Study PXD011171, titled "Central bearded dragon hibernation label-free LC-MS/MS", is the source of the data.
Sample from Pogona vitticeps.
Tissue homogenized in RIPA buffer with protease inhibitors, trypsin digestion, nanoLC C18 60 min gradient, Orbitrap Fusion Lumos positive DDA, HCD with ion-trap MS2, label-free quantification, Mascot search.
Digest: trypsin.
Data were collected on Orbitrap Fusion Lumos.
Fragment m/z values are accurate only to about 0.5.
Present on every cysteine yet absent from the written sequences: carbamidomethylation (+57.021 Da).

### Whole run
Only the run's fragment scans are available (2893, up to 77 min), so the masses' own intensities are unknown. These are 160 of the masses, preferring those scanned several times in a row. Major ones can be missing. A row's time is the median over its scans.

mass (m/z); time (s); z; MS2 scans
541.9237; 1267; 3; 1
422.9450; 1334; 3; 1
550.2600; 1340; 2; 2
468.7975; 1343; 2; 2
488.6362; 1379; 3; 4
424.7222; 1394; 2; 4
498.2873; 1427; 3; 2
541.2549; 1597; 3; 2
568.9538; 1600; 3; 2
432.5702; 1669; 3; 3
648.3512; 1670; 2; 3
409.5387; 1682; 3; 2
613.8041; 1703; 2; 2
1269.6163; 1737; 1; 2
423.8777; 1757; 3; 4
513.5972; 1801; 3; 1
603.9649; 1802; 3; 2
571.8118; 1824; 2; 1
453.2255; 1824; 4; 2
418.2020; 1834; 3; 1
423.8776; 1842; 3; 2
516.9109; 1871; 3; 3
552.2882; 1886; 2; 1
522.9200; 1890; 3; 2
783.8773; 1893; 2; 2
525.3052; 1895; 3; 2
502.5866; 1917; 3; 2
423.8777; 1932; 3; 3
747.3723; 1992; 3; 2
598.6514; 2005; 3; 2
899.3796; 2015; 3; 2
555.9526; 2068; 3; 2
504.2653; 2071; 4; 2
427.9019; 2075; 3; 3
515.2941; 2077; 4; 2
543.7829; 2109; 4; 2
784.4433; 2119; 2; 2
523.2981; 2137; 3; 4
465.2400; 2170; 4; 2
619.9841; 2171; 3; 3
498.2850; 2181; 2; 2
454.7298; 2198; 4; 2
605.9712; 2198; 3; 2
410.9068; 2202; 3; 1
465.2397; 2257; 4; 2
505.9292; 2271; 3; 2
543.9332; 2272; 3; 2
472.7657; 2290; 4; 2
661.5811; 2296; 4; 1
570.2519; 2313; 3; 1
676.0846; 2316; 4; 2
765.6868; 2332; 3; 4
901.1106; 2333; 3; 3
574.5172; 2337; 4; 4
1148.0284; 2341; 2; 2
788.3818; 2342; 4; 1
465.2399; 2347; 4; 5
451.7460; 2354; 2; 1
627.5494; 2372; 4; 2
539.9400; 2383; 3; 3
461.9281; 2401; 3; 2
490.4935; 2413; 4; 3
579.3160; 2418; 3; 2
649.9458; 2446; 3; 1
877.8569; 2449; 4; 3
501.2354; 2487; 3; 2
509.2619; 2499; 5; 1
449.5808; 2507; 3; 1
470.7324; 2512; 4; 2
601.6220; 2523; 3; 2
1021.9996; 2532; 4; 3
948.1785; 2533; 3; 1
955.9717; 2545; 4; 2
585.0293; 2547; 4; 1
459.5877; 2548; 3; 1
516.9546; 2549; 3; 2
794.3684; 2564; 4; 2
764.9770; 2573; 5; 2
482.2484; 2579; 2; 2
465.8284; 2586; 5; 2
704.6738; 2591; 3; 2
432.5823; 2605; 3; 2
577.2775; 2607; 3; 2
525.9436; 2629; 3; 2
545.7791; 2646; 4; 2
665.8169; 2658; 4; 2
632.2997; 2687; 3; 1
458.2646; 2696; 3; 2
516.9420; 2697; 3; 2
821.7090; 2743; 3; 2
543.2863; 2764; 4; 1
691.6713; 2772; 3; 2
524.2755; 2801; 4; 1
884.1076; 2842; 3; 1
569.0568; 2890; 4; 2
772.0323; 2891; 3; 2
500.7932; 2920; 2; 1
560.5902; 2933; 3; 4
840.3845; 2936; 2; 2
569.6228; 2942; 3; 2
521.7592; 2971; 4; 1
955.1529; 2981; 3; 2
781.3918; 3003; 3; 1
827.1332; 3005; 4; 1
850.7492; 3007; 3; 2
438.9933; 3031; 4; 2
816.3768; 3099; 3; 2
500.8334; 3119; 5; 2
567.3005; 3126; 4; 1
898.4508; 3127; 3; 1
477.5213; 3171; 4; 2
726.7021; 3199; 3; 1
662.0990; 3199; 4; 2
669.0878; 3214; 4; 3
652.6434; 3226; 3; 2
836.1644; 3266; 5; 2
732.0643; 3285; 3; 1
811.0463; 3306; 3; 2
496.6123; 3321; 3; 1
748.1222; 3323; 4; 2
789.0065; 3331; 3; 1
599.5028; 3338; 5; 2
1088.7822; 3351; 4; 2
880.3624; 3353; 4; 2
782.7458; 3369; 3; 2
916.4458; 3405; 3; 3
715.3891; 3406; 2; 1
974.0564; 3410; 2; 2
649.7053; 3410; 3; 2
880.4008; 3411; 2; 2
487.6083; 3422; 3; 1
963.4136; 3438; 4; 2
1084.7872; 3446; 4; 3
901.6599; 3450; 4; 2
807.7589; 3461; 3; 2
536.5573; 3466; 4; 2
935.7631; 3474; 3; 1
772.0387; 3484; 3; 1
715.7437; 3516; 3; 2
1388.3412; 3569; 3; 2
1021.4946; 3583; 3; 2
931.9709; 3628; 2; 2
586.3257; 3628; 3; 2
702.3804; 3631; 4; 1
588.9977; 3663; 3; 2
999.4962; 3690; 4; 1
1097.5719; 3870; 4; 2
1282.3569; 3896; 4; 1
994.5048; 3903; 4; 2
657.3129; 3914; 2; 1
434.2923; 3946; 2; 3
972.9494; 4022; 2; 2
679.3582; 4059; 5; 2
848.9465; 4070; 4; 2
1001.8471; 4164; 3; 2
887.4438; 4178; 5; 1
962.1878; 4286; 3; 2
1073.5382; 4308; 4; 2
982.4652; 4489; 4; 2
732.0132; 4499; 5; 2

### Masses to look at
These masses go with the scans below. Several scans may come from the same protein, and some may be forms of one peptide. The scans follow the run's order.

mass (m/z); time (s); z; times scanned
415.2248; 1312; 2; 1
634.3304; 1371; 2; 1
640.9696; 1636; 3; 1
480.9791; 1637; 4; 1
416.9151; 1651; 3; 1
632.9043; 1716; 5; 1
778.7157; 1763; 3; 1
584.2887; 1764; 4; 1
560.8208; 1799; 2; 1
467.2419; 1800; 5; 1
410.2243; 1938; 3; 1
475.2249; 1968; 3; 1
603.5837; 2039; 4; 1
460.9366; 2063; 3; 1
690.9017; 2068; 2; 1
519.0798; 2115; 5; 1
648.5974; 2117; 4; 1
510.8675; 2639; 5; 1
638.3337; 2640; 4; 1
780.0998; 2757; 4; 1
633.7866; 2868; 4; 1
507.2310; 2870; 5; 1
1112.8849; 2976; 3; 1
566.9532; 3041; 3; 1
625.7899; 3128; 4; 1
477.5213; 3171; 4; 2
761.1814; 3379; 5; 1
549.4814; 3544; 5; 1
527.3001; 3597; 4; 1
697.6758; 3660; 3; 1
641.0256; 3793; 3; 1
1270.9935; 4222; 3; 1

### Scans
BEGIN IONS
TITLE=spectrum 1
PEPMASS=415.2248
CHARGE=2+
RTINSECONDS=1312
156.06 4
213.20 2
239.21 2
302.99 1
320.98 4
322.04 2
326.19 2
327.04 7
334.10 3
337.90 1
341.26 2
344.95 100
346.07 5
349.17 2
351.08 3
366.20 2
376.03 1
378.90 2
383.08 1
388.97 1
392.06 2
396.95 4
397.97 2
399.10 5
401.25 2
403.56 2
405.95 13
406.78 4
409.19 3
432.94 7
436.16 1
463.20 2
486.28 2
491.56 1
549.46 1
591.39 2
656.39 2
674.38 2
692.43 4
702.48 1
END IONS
Putative IDs:
1. HTKHLGH [99%]
Source protein: Acyl-coenzyme A thioesterase 13 (ACOT13, A0A6J0SLK5)
Peaks accounted for: 156.06 [y1], 213.20 [y2], 405.95 [prec-H2O^2], 463.20 [y4], 591.39 [y5], 692.43 [y6]

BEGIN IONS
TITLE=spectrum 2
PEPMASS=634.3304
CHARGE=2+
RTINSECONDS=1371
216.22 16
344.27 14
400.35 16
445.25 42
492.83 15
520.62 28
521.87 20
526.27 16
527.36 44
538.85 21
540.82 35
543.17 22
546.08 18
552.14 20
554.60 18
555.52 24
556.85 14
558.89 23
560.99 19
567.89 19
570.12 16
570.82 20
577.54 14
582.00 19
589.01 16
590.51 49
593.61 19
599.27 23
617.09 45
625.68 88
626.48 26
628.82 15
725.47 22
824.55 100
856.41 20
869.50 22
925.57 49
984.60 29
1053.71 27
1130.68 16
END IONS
Putative IDs:
1. HGGYKPTDKHK [99%]
Source protein: Creatine kinase M-type (CKM, A0A6J0T6F6)
Peaks accounted for: 492.83 [b9^2], 526.27 [b5-NH3], 527.36 [y4], 543.17 [b5], 625.68 [prec-H2O^2], 725.47 [y6], 856.41 [b8], 984.60 [b9], 1130.68 [y10]

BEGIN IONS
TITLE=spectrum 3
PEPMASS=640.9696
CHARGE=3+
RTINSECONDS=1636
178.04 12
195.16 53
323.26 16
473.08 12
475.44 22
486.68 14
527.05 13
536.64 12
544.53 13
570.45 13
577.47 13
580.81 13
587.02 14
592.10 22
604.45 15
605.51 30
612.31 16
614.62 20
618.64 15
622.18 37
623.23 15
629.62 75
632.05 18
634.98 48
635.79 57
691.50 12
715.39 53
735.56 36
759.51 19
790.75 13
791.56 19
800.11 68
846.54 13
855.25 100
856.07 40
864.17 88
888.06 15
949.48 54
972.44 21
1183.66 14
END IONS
Putative IDs:
1. GHQEAQSPHPHPVDQEK [99%]
Source protein: Fetuin-B (FETUB, A0A6J0V010)
Peaks accounted for: 195.16 [b2], 323.26 [b3], 475.44 [y8^2], 486.68 [b9^2], 622.18 [y16^3], 634.98 [prec-H2O^3], 635.79 [y11^2], 715.39 [y6], 735.56 [y13^2], 759.51 [b14^2], 800.11 [y14^2], 864.17 [y15^2], 888.06 [b16^2], 949.48 [y8], 972.44 [b9], 1183.66 [y10]

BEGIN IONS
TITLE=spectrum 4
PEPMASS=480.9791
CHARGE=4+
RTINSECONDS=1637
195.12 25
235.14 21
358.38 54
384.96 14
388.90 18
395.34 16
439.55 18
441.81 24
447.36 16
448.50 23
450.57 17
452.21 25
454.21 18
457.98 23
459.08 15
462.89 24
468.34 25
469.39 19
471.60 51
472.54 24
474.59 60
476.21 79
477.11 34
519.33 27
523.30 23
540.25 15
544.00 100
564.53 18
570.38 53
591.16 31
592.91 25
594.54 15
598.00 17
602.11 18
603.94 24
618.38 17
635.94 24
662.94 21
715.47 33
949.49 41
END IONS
The same neutral mass as scan 3, in a different charge state and at about the same time. Recurring here: scan 3's b2, y6, y8 and y11^2.
Putative IDs:
1. GHQEAQSPHPHPVDQEK [99%]
Source protein: Fetuin-B (FETUB, A0A6J0V010)
Peaks accounted for: 195.12 [b2], 358.38 [y6^2], 395.34 [y10^3], 452.21 [b4], 519.33 [y4], 523.30 [b5], 544.00 [y9^2], 603.94 [b11^2], 618.38 [y5], 635.94 [y11^2], 715.47 [y6], 949.49 [y8]

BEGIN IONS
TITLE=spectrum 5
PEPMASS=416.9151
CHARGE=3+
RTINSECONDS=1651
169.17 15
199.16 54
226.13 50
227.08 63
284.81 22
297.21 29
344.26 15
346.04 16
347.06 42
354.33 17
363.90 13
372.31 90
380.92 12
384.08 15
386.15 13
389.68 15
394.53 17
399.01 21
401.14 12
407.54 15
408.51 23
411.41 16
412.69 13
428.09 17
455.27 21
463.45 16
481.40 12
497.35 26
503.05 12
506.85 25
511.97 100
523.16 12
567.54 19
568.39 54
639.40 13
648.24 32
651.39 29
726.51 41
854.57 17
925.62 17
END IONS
Putative IDs:
1. PEPAKSAPVPKK [99%]
Source protein: Histone H2B (LOC110088288, A0A6J0V1X5)
Peaks accounted for: 199.16 [a2], 227.08 [b2], 284.81 [y5^2], 363.90 [y7^2], 372.31 [y3], 380.92 [b8-H2O^2], 389.68 [b8^2], 428.09 [y8^2], 463.45 [y9^2], 511.97 [y10^2], 567.54 [y11-H2O^2], 568.39 [y5], 639.40 [y6], 726.51 [y7], 854.57 [y8], 925.62 [y9]

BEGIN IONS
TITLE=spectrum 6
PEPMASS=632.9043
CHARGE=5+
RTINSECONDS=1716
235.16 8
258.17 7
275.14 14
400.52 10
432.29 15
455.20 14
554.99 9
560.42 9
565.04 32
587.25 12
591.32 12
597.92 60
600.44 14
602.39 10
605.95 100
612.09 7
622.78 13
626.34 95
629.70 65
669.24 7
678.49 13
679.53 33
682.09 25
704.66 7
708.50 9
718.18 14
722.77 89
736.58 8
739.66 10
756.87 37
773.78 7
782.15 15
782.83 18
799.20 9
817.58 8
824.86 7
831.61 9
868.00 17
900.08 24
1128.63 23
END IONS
Putative IDs:
1. HHGDHSRGHQEAQSPHPHPVDQEKTVGR [90%]
Source protein: Fetuin-B (FETUB, A0A6J0V010)
Peaks accounted for: 258.17 [b2-NH3], 275.14 [b2], 432.29 [y4], 554.99 [b15^3], 560.42 [y5], 565.04 [y10^2], 600.44 [b16^3], 629.70 [prec-H2O^5], 678.49 [b18^3], 682.09 [y12^2], 739.66 [b13^2], 773.78 [b14-H2O^2], 782.15 [b21^3], 782.83 [b14^2], 799.20 [y14^2], 817.58 [y7], 831.61 [b15^2], 868.00 [b23^3], 900.08 [b16^2], 1128.63 [y10]

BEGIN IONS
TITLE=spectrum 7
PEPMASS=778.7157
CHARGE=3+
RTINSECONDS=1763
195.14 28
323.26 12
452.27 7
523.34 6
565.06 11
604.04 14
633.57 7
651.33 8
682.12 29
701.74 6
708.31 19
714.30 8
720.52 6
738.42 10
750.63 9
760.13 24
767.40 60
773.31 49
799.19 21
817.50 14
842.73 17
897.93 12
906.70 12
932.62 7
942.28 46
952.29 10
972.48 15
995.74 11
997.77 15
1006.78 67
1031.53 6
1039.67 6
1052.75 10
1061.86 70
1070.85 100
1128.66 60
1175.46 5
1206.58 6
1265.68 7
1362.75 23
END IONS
Compared with scan 4, the neutral mass is about 413.24 Da heavier. The peaks in common include scan 4's b2, b4, b5 and b11^2. Moved by the same mass, divided by the ion's charge: that scan's y4 to 932.62 (y8 here), y5 to 1031.53 (y9 here), y6 to 1128.66 (y10 here), y6^2 to 565.06 (y10^2 here), y8 to 1362.75 (y12 here).
Putative IDs:
1. GHQEAQSPHPHPVDQEKTVGR [99%]
Source protein: Fetuin-B (FETUB, A0A6J0V010)
Peaks accounted for: 195.14 [b2], 323.26 [b3], 452.27 [b4], 523.34 [b5], 565.06 [y10^2], 604.04 [b11^2], 633.57 [y11^2], 651.33 [b6], 682.12 [y12^2], 714.30 [y19^3], 738.42 [b7], 750.63 [y13^2 or b14-H2O^2], 799.19 [y14^2], 817.50 [y7], 842.73 [y15^2], 906.70 [y16^2], 932.62 [y8], 942.28 [y17^2], 952.29 [b17^2], 972.48 [b9], 997.77 [y18-H2O^2], 1006.78 [y18^2], 1031.53 [y9], 1070.85 [y19^2], 1128.66 [y10], 1206.58 [b11], 1265.68 [y11], 1362.75 [y12]

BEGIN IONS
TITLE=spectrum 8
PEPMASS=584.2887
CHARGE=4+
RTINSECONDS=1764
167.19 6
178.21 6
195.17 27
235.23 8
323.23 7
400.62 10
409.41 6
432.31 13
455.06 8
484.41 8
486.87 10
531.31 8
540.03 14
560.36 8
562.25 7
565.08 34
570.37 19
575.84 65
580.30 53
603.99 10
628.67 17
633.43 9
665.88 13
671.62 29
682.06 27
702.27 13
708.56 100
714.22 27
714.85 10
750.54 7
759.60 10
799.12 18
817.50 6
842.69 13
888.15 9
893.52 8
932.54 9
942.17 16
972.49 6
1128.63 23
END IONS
Same neutral mass as scan 7, in a different charge state and at about the same time. Shared peaks include that scan's y8, y10, y10^2, y12^2, y14^2, y15^2, y17^2 and y19^3.
Putative IDs:
1. GHQEAQSPHPHPVDQEKTVGR [99%]
Source protein: Fetuin-B (FETUB, A0A6J0V010)
Peaks accounted for: 167.19 [a2], 195.17 [b2], 323.23 [b3], 432.31 [y4], 455.06 [y12^3], 486.87 [b9^2], 560.36 [y5], 562.25 [y15^3], 565.08 [y10^2], 603.99 [b11^2], 628.67 [y17^3], 633.43 [y11^2 or b6-H2O], 671.62 [y18^3 or y6-H2O], 682.06 [y12^2], 702.27 [b13^2], 714.22 [y19^3], 759.60 [b14^2], 799.12 [y14^2], 842.69 [y15^2], 888.15 [b16^2], 932.54 [y8], 942.17 [y17^2], 972.49 [b9], 1128.63 [y10]

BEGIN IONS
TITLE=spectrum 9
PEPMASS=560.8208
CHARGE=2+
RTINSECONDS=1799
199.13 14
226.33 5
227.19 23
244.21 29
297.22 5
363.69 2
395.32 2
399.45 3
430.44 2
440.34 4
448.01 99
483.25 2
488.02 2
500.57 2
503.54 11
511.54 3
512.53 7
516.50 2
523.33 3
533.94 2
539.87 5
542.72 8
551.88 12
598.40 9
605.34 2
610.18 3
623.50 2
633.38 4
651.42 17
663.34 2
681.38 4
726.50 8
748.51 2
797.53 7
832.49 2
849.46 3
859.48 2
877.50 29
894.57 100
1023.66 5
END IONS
Relative to scan 5, this peptide measures about 128.10 Da lighter. The peaks in common include that scan's b2. Moved by the same mass, divided by the ion's charge: that scan's y3 to 244.21 (y2 here), y5 to 440.34 (y4 here), y7 to 598.40 (y6 here), y8 to 726.50 (y7 here), y8^2 to 363.69 (y7^2 here).
Putative IDs:
1. PEPAKSAPVPK [99%]
Source protein: Histone H2B (LOC110088288, A0A6J0V1X5)
Peaks accounted for: 199.13 [a2], 227.19 [b2], 244.21 [y2], 363.69 [y7^2], 395.32 [b4], 399.45 [y8^2], 440.34 [y4], 448.01 [y9^2], 503.54 [y10-H2O^2], 512.53 [y10^2], 523.33 [b5], 551.88 [prec-H2O^2], 598.40 [y6], 663.34 [b7-H2O], 681.38 [b7], 726.50 [y7], 797.53 [y8], 859.48 [b9-H2O], 877.50 [b9], 894.57 [y9], 1023.66 [y10]

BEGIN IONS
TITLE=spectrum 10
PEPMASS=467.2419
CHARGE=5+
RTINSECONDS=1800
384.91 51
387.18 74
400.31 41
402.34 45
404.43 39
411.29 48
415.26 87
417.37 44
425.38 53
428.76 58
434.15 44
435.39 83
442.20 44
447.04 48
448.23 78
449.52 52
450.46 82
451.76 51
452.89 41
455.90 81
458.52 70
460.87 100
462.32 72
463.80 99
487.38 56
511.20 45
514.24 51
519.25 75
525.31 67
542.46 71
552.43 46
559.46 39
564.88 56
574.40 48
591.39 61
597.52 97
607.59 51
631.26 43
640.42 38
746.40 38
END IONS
Putative IDs:
1. HGGYKPTDKHKTDLNHENLK [90%]
Source protein: Creatine kinase M-type (CKM, A0A6J0T6F6)
Peaks accounted for: 415.26 [b4], 463.80 [prec-H2O^5]

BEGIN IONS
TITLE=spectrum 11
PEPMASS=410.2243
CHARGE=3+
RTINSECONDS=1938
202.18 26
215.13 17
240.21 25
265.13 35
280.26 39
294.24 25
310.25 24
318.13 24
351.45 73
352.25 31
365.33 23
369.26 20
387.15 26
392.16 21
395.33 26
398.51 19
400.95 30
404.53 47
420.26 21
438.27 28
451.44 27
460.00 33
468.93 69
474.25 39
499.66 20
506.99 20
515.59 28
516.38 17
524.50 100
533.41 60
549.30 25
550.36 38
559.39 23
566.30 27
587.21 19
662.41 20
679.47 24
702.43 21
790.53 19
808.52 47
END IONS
Putative IDs:
1. YEKELQKYK [99%]
Source protein: ATP synthase subunit d, mitochondrial (ATP5PD, A0A6J0UPL3)
Peaks accounted for: 265.13 [a2], 310.25 [y2], 404.53 [prec-H2O^3], 420.26 [y3-H2O], 438.27 [y3], 451.44 [b7-H2O^2], 460.00 [b7^2 or y7-H2O^2], 468.93 [y7^2], 533.41 [y8^2], 550.36 [b4], 566.30 [y4], 679.47 [y5], 808.52 [y6]

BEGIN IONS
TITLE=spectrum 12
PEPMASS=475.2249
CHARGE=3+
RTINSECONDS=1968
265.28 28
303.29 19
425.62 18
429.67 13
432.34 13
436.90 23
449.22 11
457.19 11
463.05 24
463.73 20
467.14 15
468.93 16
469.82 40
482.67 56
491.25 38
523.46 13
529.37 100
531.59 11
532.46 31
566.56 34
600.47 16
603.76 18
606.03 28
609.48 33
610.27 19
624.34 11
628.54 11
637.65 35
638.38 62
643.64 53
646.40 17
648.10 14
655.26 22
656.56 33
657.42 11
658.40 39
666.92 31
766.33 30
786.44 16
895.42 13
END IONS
Putative IDs: no peptide assigned

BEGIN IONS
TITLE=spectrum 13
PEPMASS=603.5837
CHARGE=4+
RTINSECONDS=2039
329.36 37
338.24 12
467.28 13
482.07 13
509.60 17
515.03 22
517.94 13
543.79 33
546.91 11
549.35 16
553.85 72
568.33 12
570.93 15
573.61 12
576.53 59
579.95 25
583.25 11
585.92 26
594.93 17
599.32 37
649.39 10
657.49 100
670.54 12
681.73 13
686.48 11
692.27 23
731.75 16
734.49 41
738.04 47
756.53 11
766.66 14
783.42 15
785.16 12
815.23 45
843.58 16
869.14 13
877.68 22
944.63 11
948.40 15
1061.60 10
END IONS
Putative IDs:
1. SLHETSKPAVDSSKTSVPVSVKK [99%]
Source protein: Ankyrin-3 isoform X1 (ANK3, A0ABM5G0R0)
Peaks accounted for: 329.36 [y6^2], 338.24 [b3], 467.28 [b4], 543.79 [y16^3], 568.33 [b5], 583.25 [b11^2], 585.92 [b17^3], 599.32 [prec-H2O^4], 649.39 [y19^3], 657.49 [y6], 670.54 [b13^2], 681.73 [y13^2], 692.27 [y20^3], 734.49 [b14^2], 738.04 [y21^3], 756.53 [y7], 766.66 [y15^2], 783.42 [b7], 785.16 [b15^2], 815.23 [y16^2], 843.58 [y8], 869.14 [b17-H2O^2], 944.63 [y9]

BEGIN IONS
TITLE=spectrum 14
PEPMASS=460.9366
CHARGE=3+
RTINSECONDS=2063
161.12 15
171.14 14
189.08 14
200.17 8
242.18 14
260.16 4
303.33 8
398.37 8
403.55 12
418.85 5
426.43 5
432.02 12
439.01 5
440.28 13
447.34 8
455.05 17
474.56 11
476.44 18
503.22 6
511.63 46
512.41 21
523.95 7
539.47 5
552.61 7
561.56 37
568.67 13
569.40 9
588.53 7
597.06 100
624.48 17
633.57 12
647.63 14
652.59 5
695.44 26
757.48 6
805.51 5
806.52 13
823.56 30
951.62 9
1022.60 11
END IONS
Putative IDs:
1. STAVAKQALAHGVK [99%]
Source protein: Aconitate hydratase, mitochondrial (ACO2, A0A6J0T4R1)
Peaks accounted for: 161.12 [a2], 171.14 [b2-H2O], 189.08 [b2], 242.18 [b3-H2O], 260.16 [b3], 303.33 [y3], 398.37 [y12^3], 432.02 [y13^3], 440.28 [y4], 455.05 [prec-H2O^3], 476.44 [y9^2], 511.63 [y10^2], 561.56 [y11^2], 568.67 [b12^2], 597.06 [y12^2], 624.48 [y6], 647.63 [y13^2], 695.44 [y7], 757.48 [b8], 806.52 [y8-NH3], 823.56 [y8], 951.62 [y9], 1022.60 [y10]

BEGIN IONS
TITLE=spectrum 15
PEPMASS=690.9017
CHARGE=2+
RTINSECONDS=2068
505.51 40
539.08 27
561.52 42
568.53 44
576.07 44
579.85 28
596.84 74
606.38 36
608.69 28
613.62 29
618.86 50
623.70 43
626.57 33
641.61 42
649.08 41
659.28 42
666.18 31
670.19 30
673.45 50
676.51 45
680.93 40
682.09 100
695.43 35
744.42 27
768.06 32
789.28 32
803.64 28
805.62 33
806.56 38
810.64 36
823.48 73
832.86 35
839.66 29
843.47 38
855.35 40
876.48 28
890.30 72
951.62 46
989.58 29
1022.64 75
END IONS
Same neutral mass as scan 14, at another charge and at about the same time. Recurring here: that scan's y7, y8, y9, y10, y11^2 and y12^2.
Putative IDs:
1. STAVAKQALAHGVK [99%]
Source protein: Aconitate hydratase, mitochondrial (ACO2, A0A6J0T4R1)
Peaks accounted for: 561.52 [y11^2], 596.84 [y12^2], 606.38 [y6-H2O], 682.09 [prec-H2O^2], 695.43 [y7], 823.48 [y8], 951.62 [y9], 1022.64 [y10]

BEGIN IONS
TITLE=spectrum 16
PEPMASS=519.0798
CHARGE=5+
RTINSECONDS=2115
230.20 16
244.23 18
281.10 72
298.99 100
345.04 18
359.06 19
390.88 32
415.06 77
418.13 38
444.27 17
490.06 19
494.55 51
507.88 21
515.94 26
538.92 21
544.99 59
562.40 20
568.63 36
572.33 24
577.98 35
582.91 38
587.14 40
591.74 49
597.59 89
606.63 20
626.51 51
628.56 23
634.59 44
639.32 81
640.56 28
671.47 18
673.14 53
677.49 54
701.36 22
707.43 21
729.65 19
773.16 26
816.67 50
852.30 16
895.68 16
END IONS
Putative IDs:
1. TKPFAQESASSLGKQSDKETVKPK [99%]
Source protein: Ankyrin-3 isoform X1 (ANK3, A0ABM5G0R0)
Peaks accounted for: 230.20 [b2], 244.23 [y2], 298.99 [a3], 572.33 [y5], 597.59 [y17^3], 673.14 [b6 or y12^2], 701.36 [y6], 729.65 [y13^2], 773.16 [y14^2], 816.67 [y15^2], 852.30 [y16^2], 895.68 [y17^2]

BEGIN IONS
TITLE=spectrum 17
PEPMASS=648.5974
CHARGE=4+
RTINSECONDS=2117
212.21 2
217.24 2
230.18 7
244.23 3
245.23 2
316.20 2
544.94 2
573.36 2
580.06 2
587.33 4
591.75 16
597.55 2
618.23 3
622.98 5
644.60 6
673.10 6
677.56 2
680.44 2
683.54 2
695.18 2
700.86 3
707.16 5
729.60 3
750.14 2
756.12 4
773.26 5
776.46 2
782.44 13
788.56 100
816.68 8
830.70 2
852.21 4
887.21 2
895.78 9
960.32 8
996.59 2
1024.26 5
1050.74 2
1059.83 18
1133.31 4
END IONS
Same neutral mass as scan 16, in a different charge state and at about the same time. Recurring here: scan 16's b2, y2, y13^2, y14^2, y15^2, y16^2, y17^2 and y17^3.
Putative IDs:
1. TKPFAQESASSLGKQSDKETVKPK [99%]
Source protein: Ankyrin-3 isoform X1 (ANK3, A0ABM5G0R0)
Peaks accounted for: 230.18 [b2], 244.23 [y2], 591.75 [y17-NH3^3 or y17-H2O^3], 597.55 [y17^3], 729.60 [y13^2], 773.26 [y14^2], 782.44 [y22-H2O^3 or y22-NH3^3], 788.56 [y22^3], 816.68 [y15^2], 852.21 [y16^2], 895.78 [y17^2], 1024.26 [y19^2], 1050.74 [y20-H2O^2], 1059.83 [y20^2], 1133.31 [y21^2]

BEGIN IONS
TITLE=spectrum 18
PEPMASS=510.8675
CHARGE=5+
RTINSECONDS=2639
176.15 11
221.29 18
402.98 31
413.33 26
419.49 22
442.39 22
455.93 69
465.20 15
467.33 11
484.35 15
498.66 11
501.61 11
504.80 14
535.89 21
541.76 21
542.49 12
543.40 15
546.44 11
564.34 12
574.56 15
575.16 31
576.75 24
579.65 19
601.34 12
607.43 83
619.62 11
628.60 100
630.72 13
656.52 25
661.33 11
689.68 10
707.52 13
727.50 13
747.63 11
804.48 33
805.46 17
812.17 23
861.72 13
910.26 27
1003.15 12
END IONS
Putative IDs:
1. FTPSLDAPVETHPPQKPEHPGLR [99%]
Source protein: Fetuin-B (FETUB, A0A6J0V010)
Peaks accounted for: 221.29 [a2], 419.49 [y11^3], 442.39 [y4], 467.33 [y8^2], 546.44 [b5], 607.43 [y16^3], 619.62 [y11-H2O^2], 628.60 [y11^2], 661.33 [b6], 747.63 [y13^2], 812.17 [y14^2], 861.72 [y15^2], 910.26 [y16^2], 1003.15 [y18^2]

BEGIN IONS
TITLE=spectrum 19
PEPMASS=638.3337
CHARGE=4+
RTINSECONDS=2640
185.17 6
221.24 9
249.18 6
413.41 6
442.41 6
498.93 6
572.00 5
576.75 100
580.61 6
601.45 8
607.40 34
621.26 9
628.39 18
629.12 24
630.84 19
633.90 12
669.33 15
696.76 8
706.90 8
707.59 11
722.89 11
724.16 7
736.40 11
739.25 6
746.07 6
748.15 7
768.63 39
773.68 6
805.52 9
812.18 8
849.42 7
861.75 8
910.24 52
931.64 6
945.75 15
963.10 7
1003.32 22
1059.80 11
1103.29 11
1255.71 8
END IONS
Same neutral mass as scan 18, in a different charge state and at about the same time. Recurring here: that scan's y4, y11^2, y14^2, y15^2, y16^2, y16^3 and y18^2.
Putative IDs:
1. FTPSLDAPVETHPPQKPEHPGLR [99%]
Source protein: Fetuin-B (FETUB, A0A6J0V010)
Peaks accounted for: 221.24 [a2], 249.18 [b2], 442.41 [y4], 498.93 [y13^3], 576.75 [b16-H2O^3], 607.40 [y16^3], 628.39 [y11^2], 630.84 [y17^3], 633.90 [prec-H2O^4], 669.33 [y18^3], 706.90 [y19^3], 736.40 [b14-H2O^2 or b20^3], 805.52 [y7], 812.18 [y14^2], 861.75 [y15^2], 910.24 [y16^2], 945.75 [y17^2], 1003.32 [y18^2], 1059.80 [y19^2], 1103.29 [y20^2], 1255.71 [y11]

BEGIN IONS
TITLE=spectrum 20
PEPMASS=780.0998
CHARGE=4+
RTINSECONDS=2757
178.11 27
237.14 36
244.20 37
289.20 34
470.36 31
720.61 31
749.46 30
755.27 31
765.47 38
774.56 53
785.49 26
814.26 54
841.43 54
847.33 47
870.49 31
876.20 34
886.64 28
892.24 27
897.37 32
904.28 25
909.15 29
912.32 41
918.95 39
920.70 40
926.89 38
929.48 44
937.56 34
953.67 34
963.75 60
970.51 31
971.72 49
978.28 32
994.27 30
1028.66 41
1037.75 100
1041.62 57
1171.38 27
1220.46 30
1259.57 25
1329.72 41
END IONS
Putative IDs:
1. CQSGFTTAEGHGEGQIQCQAEGWKPEPK [90%]
Source protein: Complement factor H isoform X1 (CFH, A0ABM5G969)
Peaks accounted for: 244.20 [y2], 289.20 [b2], 470.36 [y4], 774.56 [b15^2], 841.43 [y7], 909.15 [y25-H2O^3 or y25-NH3^3], 970.51 [y8], 971.72 [y17^2], 1041.62 [y9], 1329.72 [y11]

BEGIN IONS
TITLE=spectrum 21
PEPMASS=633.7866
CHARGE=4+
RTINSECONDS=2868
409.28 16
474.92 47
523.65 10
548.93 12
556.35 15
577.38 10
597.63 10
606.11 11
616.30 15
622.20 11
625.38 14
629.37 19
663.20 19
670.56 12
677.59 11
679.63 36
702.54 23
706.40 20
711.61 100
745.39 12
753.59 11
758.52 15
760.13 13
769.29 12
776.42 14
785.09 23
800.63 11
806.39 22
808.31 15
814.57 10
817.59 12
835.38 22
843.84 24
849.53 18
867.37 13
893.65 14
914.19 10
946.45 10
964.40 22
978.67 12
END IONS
Putative IDs:
1. M[Oxidation]NFPAEEEFPDLTKHNNHM[Oxidation]AK [98%]
Source protein: Creatine kinase M-type (CKM, A0A6J0T6F6)
Peaks accounted for: 409.28 [b3], 474.92 [y12^3], 548.93 [y9^2], 577.38 [b5], 616.30 [y5], 629.37 [prec-H2O^4], 663.20 [y11^2], 706.40 [b6], 711.61 [y12^2], 769.29 [b13^2], 785.09 [y13^2], 835.38 [b7], 849.53 [y14^2], 867.37 [y7], 914.19 [y15^2], 964.40 [b8], 978.67 [y16^2]

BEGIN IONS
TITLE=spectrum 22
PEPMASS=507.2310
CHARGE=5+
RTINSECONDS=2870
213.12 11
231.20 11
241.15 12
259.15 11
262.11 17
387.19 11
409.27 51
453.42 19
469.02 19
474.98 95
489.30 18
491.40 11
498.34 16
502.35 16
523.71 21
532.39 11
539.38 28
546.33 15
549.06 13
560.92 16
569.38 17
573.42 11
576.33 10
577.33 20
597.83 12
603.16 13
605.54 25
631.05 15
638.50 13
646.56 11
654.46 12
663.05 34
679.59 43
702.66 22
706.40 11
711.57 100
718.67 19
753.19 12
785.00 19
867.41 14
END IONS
The same neutral mass as scan 21, at another charge and at about the same time. Recurring here: that scan's b5, b6, y7, y9^2, y11^2, y12^2, y12^3 and y13^2.
Putative IDs:
1. M[Oxidation]NFPAEEEFPDLTKHNNHM[Oxidation]AK [98%]
Source protein: Creatine kinase M-type (CKM, A0A6J0T6F6)
Peaks accounted for: 262.11 [b2], 409.27 [b3], 474.98 [y12^3], 489.30 [b4-NH3], 498.34 [y8^2], 502.35 [y4], 549.06 [y9^2], 577.33 [b5], 605.54 [y10^2], 663.05 [y11^2], 706.40 [b6], 711.57 [y12^2], 785.00 [y13^2], 867.41 [y7]

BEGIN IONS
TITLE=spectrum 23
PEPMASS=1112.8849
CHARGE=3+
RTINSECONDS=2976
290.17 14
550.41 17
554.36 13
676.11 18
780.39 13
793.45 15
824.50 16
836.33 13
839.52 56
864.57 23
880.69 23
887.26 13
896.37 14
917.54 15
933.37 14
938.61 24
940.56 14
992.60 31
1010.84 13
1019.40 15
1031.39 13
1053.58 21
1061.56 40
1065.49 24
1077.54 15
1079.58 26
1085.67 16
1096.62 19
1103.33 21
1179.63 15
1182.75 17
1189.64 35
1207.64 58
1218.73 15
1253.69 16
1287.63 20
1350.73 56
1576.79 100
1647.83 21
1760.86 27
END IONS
Putative IDs:
1. IHNVLSEAQSQPQEQAPEPAEDVPKGGPLPSS [90%]
Source protein: Small ribosomal subunit protein mS23 (MRPS23, A0A6J0T1W1)
Peaks accounted for: 290.17 [y3], 676.11 [y14^2], 780.39 [y16-NH3^2 or y16-H2O^2], 793.45 [b7], 824.50 [y17^2], 839.52 [y9], 864.57 [b8], 938.61 [y10], 992.60 [b9], 1053.58 [y11], 1061.56 [b10-H2O], 1065.49 [y21^2], 1079.58 [b10], 1179.63 [a11], 1182.75 [y12], 1189.64 [b11-H2O], 1207.64 [b11], 1253.69 [y13], 1287.63 [b12-NH3], 1350.73 [y14], 1576.79 [y16], 1647.83 [y17], 1760.86 [b16]

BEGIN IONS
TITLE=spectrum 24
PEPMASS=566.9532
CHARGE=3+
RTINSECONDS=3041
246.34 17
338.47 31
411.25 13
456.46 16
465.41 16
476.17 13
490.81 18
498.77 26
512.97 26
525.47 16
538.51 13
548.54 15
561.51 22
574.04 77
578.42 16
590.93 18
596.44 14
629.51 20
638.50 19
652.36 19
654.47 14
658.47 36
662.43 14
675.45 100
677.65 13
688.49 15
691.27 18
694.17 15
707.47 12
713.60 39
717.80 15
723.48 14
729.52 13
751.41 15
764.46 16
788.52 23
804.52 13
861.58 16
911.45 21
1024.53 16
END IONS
Putative IDs:
1. CLHGKWELPLCTGK [99%]
Source protein: Complement factor H isoform X1 (CFH, A0ABM5G969)
Peaks accounted for: 338.47 [y6^2], 411.25 [b3], 456.46 [b7^2], 465.41 [y4], 476.17 [y12^3], 512.97 [b8^2], 561.51 [b9^2], 578.42 [y5], 596.44 [b5], 658.47 [y6-NH3], 675.45 [y6], 713.60 [y12^2], 764.46 [b6-H2O], 788.52 [y7], 911.45 [b7], 1024.53 [b8]

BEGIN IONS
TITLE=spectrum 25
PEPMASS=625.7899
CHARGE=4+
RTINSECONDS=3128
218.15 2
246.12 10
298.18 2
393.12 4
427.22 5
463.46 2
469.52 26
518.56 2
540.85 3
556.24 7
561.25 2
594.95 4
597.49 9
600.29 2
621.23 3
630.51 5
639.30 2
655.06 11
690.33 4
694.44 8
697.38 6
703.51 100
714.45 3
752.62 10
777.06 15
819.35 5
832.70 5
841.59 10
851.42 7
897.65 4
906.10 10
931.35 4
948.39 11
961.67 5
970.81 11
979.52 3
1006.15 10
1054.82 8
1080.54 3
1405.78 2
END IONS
Putative IDs:
1. MNFPAEEEFPDLTKHNNHMAK [99%]
Source protein: Creatine kinase M-type (CKM, A0A6J0T6F6)
Peaks accounted for: 246.12 [b2], 393.12 [b3], 469.52 [y12^3], 540.85 [y9^2], 561.25 [b5], 597.49 [y10^2], 600.29 [y5], 655.06 [y11^2], 690.33 [b6], 694.44 [y12-H2O^2], 703.51 [y12^2], 714.45 [y6], 752.62 [y19^3 or b13-H2O^2], 777.06 [y13^2], 819.35 [b7], 841.59 [y14^2], 851.42 [y7], 906.10 [y15^2], 931.35 [b8-NH3], 948.39 [b8], 970.81 [y16^2], 979.52 [y8], 1006.15 [y17^2], 1080.54 [y9], 1405.78 [y12]

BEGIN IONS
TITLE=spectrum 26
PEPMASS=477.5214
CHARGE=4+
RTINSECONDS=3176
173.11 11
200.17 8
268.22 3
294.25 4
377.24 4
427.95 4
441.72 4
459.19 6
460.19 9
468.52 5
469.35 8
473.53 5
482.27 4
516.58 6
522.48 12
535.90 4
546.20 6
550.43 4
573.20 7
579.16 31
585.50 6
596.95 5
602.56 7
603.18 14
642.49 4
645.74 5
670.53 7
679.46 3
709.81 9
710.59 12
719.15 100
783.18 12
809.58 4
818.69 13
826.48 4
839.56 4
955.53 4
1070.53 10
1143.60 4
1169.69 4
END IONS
Putative IDs:
1. TAVAKPGLVDEFEKKFK [99%]
Source protein: ATP synthase subunit d, mitochondrial (ATP5PD, A0A6J0UPL3)
Peaks accounted for: 173.11 [b2], 294.25 [y2], 522.48 [y13^3], 535.90 [y8^2], 546.20 [y14^3], 579.16 [y15^3], 585.50 [y9^2], 709.81 [y12-H2O^2], 719.15 [y12^2], 783.18 [y13^2], 818.69 [y14^2], 826.48 [y6], 955.53 [y7], 1070.53 [y8], 1169.69 [y9]

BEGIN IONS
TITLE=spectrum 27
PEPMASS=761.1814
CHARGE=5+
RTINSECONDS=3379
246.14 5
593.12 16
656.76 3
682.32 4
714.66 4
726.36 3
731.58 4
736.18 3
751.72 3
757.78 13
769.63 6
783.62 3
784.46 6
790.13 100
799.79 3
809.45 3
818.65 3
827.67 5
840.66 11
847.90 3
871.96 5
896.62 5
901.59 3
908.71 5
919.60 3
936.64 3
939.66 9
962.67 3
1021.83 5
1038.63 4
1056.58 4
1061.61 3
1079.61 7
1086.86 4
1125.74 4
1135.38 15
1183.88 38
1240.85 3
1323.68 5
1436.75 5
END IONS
Putative IDs:
1. SKSVSEISTCPFLPPETAETGLCKGSVVASQIEHR [90%]
Source protein: Fetuin-B (FETUB, A0A6J0V010)
Peaks accounted for: 731.58 [b7], 736.18 [y13^2], 757.78 [prec-H2O^5], 769.63 [y6], 818.65 [b8], 840.66 [y7], 901.59 [b9-H2O], 908.71 [y25^3], 919.60 [b9], 939.66 [y8], 1038.63 [y9], 1061.61 [b10-H2O], 1079.61 [b10], 1086.86 [y20^2], 1125.74 [y10], 1135.38 [y21^2], 1183.88 [y22^2], 1323.68 [b12], 1436.75 [b13]

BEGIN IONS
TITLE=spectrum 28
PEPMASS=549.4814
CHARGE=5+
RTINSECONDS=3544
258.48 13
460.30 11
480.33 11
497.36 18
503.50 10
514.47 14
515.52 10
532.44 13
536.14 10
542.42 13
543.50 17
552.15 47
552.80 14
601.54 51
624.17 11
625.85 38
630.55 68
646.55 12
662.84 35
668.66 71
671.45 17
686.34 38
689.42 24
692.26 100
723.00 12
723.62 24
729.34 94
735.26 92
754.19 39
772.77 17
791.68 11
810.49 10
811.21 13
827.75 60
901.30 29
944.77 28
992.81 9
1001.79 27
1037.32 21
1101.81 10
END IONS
Putative IDs: not identified

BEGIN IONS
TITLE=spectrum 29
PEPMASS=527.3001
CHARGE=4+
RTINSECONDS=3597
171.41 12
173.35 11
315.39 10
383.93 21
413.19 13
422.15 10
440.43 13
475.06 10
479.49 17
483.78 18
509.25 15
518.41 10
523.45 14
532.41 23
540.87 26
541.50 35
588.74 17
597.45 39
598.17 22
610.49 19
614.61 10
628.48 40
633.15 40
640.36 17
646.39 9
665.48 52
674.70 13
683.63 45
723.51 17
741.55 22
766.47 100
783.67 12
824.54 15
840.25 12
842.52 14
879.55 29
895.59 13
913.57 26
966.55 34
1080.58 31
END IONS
Putative IDs:
1. AVEKLSITALNSLTGEFKGK [99%]
Source protein: Creatine kinase M-type (CKM, A0A6J0T6F6)
Peaks accounted for: 383.93 [y7^2], 440.43 [y8^2], 479.49 [y4], 483.78 [y9^2], 540.87 [y10^2], 597.45 [y11^2], 610.49 [b6-H2O], 614.61 [b12^2], 628.48 [b6], 633.15 [y12^2], 646.39 [y18^3], 665.48 [y6], 683.63 [y13^2], 723.51 [b7-H2O], 741.55 [b7], 766.47 [y7], 783.67 [y15^2], 824.54 [b8-H2O], 840.25 [y16^2], 842.52 [b8], 879.55 [y8], 913.57 [b9], 966.55 [y9], 1080.58 [y10]

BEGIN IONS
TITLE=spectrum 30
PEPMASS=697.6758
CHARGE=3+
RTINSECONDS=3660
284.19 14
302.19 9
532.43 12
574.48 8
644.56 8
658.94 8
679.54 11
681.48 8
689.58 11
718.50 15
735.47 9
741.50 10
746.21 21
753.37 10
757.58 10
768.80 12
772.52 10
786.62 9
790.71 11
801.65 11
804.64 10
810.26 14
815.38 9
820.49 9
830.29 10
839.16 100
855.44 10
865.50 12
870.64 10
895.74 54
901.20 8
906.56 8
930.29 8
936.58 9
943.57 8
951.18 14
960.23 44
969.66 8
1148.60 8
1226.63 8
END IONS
Putative IDs: no peptide assigned

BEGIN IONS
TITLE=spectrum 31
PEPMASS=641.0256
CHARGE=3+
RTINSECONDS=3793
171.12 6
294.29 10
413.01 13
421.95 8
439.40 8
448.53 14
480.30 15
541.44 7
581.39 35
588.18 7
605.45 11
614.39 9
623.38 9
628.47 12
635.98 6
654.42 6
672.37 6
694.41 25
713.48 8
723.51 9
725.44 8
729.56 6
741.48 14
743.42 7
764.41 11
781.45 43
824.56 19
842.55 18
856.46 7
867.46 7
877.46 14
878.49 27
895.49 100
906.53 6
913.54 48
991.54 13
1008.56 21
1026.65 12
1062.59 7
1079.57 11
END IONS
Against scan 29, this peptide measures about 185.12 Da lighter. The peaks in common include scan 29's b6, b7, b8, b9 and b12^2. Moved by the same mass: scan 29's y4 to 294.29 (y2 here), y6 to 480.30 (y4 here), y7 to 581.39 (y5 here), y8 to 694.41 (y6 here), y9 to 781.45 (y7 here).
Putative IDs:
1. AVEKLSITALNSLTGEFK [99%]
Source protein: Creatine kinase M-type (CKM, A0A6J0T6F6)
Peaks accounted for: 171.12 [b2], 294.29 [y2], 421.95 [b8^2], 448.53 [b9-H2O^2 or y8^2], 480.30 [y4], 541.44 [b5], 581.39 [y5], 605.45 [b12-H2O^2], 614.39 [b12^2], 628.47 [b6], 694.41 [y6], 713.48 [a7], 723.51 [b7-H2O], 741.48 [b7], 764.41 [y7-NH3], 781.45 [y7], 824.56 [b8-H2O], 842.55 [b8], 877.46 [y8-H2O], 878.49 [y8-NH3], 895.49 [y8], 913.54 [b9], 991.54 [y9-NH3], 1008.56 [y9], 1026.65 [b10], 1062.59 [y10-NH3], 1079.57 [y10]

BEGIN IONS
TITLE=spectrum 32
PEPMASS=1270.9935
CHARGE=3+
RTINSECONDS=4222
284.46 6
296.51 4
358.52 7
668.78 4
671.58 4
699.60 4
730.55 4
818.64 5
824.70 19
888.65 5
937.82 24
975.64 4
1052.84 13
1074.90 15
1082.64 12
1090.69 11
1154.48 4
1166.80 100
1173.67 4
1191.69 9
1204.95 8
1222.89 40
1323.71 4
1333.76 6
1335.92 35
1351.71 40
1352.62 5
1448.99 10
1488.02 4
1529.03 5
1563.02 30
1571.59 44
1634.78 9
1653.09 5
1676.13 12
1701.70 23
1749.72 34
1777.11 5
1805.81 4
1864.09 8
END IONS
Putative IDs:
1. LSIPPYPAGFSASDTCPGESTINILGLDLPERPVVK [90%]
Source protein: Fetuin-B (FETUB, A0A6J0V010)
Peaks accounted for: 668.78 [y12^2], 671.58 [b6], 824.70 [y7], 937.82 [y8], 1052.84 [y9], 1154.48 [y21^2], 1166.80 [y33^3], 1204.95 [y22^2], 1222.89 [y11], 1323.71 [b26^2], 1335.92 [y12], 1448.99 [y13], 1563.02 [y14], 1676.13 [y15], 1749.72 [y33^2], 1777.11 [y16], 1864.09 [y17]

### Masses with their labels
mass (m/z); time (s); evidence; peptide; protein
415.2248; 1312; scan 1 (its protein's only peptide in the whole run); HTKHLGH; ACOT13 (rests on one peptide)
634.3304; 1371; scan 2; HGGYKPTDKHK; CKM
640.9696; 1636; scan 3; GHQEAQSPHPHPVDQEK; FETUB
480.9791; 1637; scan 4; GHQEAQSPHPHPVDQEK; FETUB
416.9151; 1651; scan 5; PEPAKSAPVPKK; Histone H2B (A0A6J0V1X5)
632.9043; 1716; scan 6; HHGDHSRGHQEAQSPHPHPVDQEKTVGR; FETUB
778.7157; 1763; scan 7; GHQEAQSPHPHPVDQEKTVGR; FETUB
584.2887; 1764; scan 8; GHQEAQSPHPHPVDQEKTVGR; FETUB
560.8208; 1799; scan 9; PEPAKSAPVPK; Histone H2B (A0A6J0V1X5)
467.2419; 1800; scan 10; HGGYKPTDKHKTDLNHENLK; CKM
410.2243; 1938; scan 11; YEKELQKYK; ATP5PD
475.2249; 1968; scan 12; unknown; -
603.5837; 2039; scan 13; SLHETSKPAVDSSKTSVPVSVKK; ANK3
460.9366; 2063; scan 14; STAVAKQALAHGVK; ACO2
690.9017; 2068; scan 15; STAVAKQALAHGVK; ACO2
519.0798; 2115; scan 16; TKPFAQESASSLGKQSDKETVKPK; ANK3
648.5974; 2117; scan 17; TKPFAQESASSLGKQSDKETVKPK; ANK3
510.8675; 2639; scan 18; FTPSLDAPVETHPPQKPEHPGLR; FETUB
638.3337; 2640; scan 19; FTPSLDAPVETHPPQKPEHPGLR; FETUB
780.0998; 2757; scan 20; CQSGFTTAEGHGEGQIQCQAEGWKPEPK; CFH
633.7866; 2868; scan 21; M[Oxidation]NFPAEEEFPDLTKHNNHM[Oxidation]AK; CKM
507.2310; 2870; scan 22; M[Oxidation]NFPAEEEFPDLTKHNNHM[Oxidation]AK; CKM
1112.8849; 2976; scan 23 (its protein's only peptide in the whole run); IHNVLSEAQSQPQEQAPEPAEDVPKGGPLPSS; MRPS23 (rests on one peptide)
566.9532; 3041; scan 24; CLHGKWELPLCTGK; CFH
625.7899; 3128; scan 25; MNFPAEEEFPDLTKHNNHMAK; CKM
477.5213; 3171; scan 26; TAVAKPGLVDEFEKKFK; ATP5PD
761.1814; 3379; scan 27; SKSVSEISTCPFLPPETAETGLCKGSVVASQIEHR; FETUB
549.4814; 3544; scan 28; unknown; -
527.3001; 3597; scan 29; AVEKLSITALNSLTGEFKGK; CKM
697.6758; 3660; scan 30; unknown; -
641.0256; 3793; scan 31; AVEKLSITALNSLTGEFK; CKM
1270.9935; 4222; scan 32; LSIPPYPAGFSASDTCPGESTINILGLDLPERPVVK; FETUB

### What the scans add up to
- Scans 2, 10, 21, 22, 25, 29 and 31: 5 peptides of Creatine kinase M-type (CKM, A0A6J0T6F6). These scans cover residues 12-32, 97-116 and 153-172 of its 381 residues.
- Scans 3, 4, 6, 7, 8, 18, 19, 27 and 32: 6 peptides of Fetuin-B (FETUB, A0A6J0V010). These scans cover residues 216-250, 321-348, 387-409 and 430-465 of its 476 residues.
- Scans 5 and 9: 2 peptides of Histone H2B (LOC110088288, A0A6J0V1X5). These scans cover residues 2-13 of its 126 residues.
- Scans 11 and 26: 2 peptides of ATP synthase subunit d, mitochondrial (ATP5PD, A0A6J0UPL3). These scans cover residues 59-75 and 115-123 of its 161 residues.
- Scans 13, 16 and 17: 2 peptides of Ankyrin-3 isoform X1 (ANK3, A0ABM5G0R0). These scans cover residues 4240-4263 and 4283-4305 of its 4437 residues.
- Scans 20 and 24: 2 peptides of Complement factor H isoform X1 (CFH, A0ABM5G969). These scans cover residues 485-512 and 742-755 of its 1228 residues.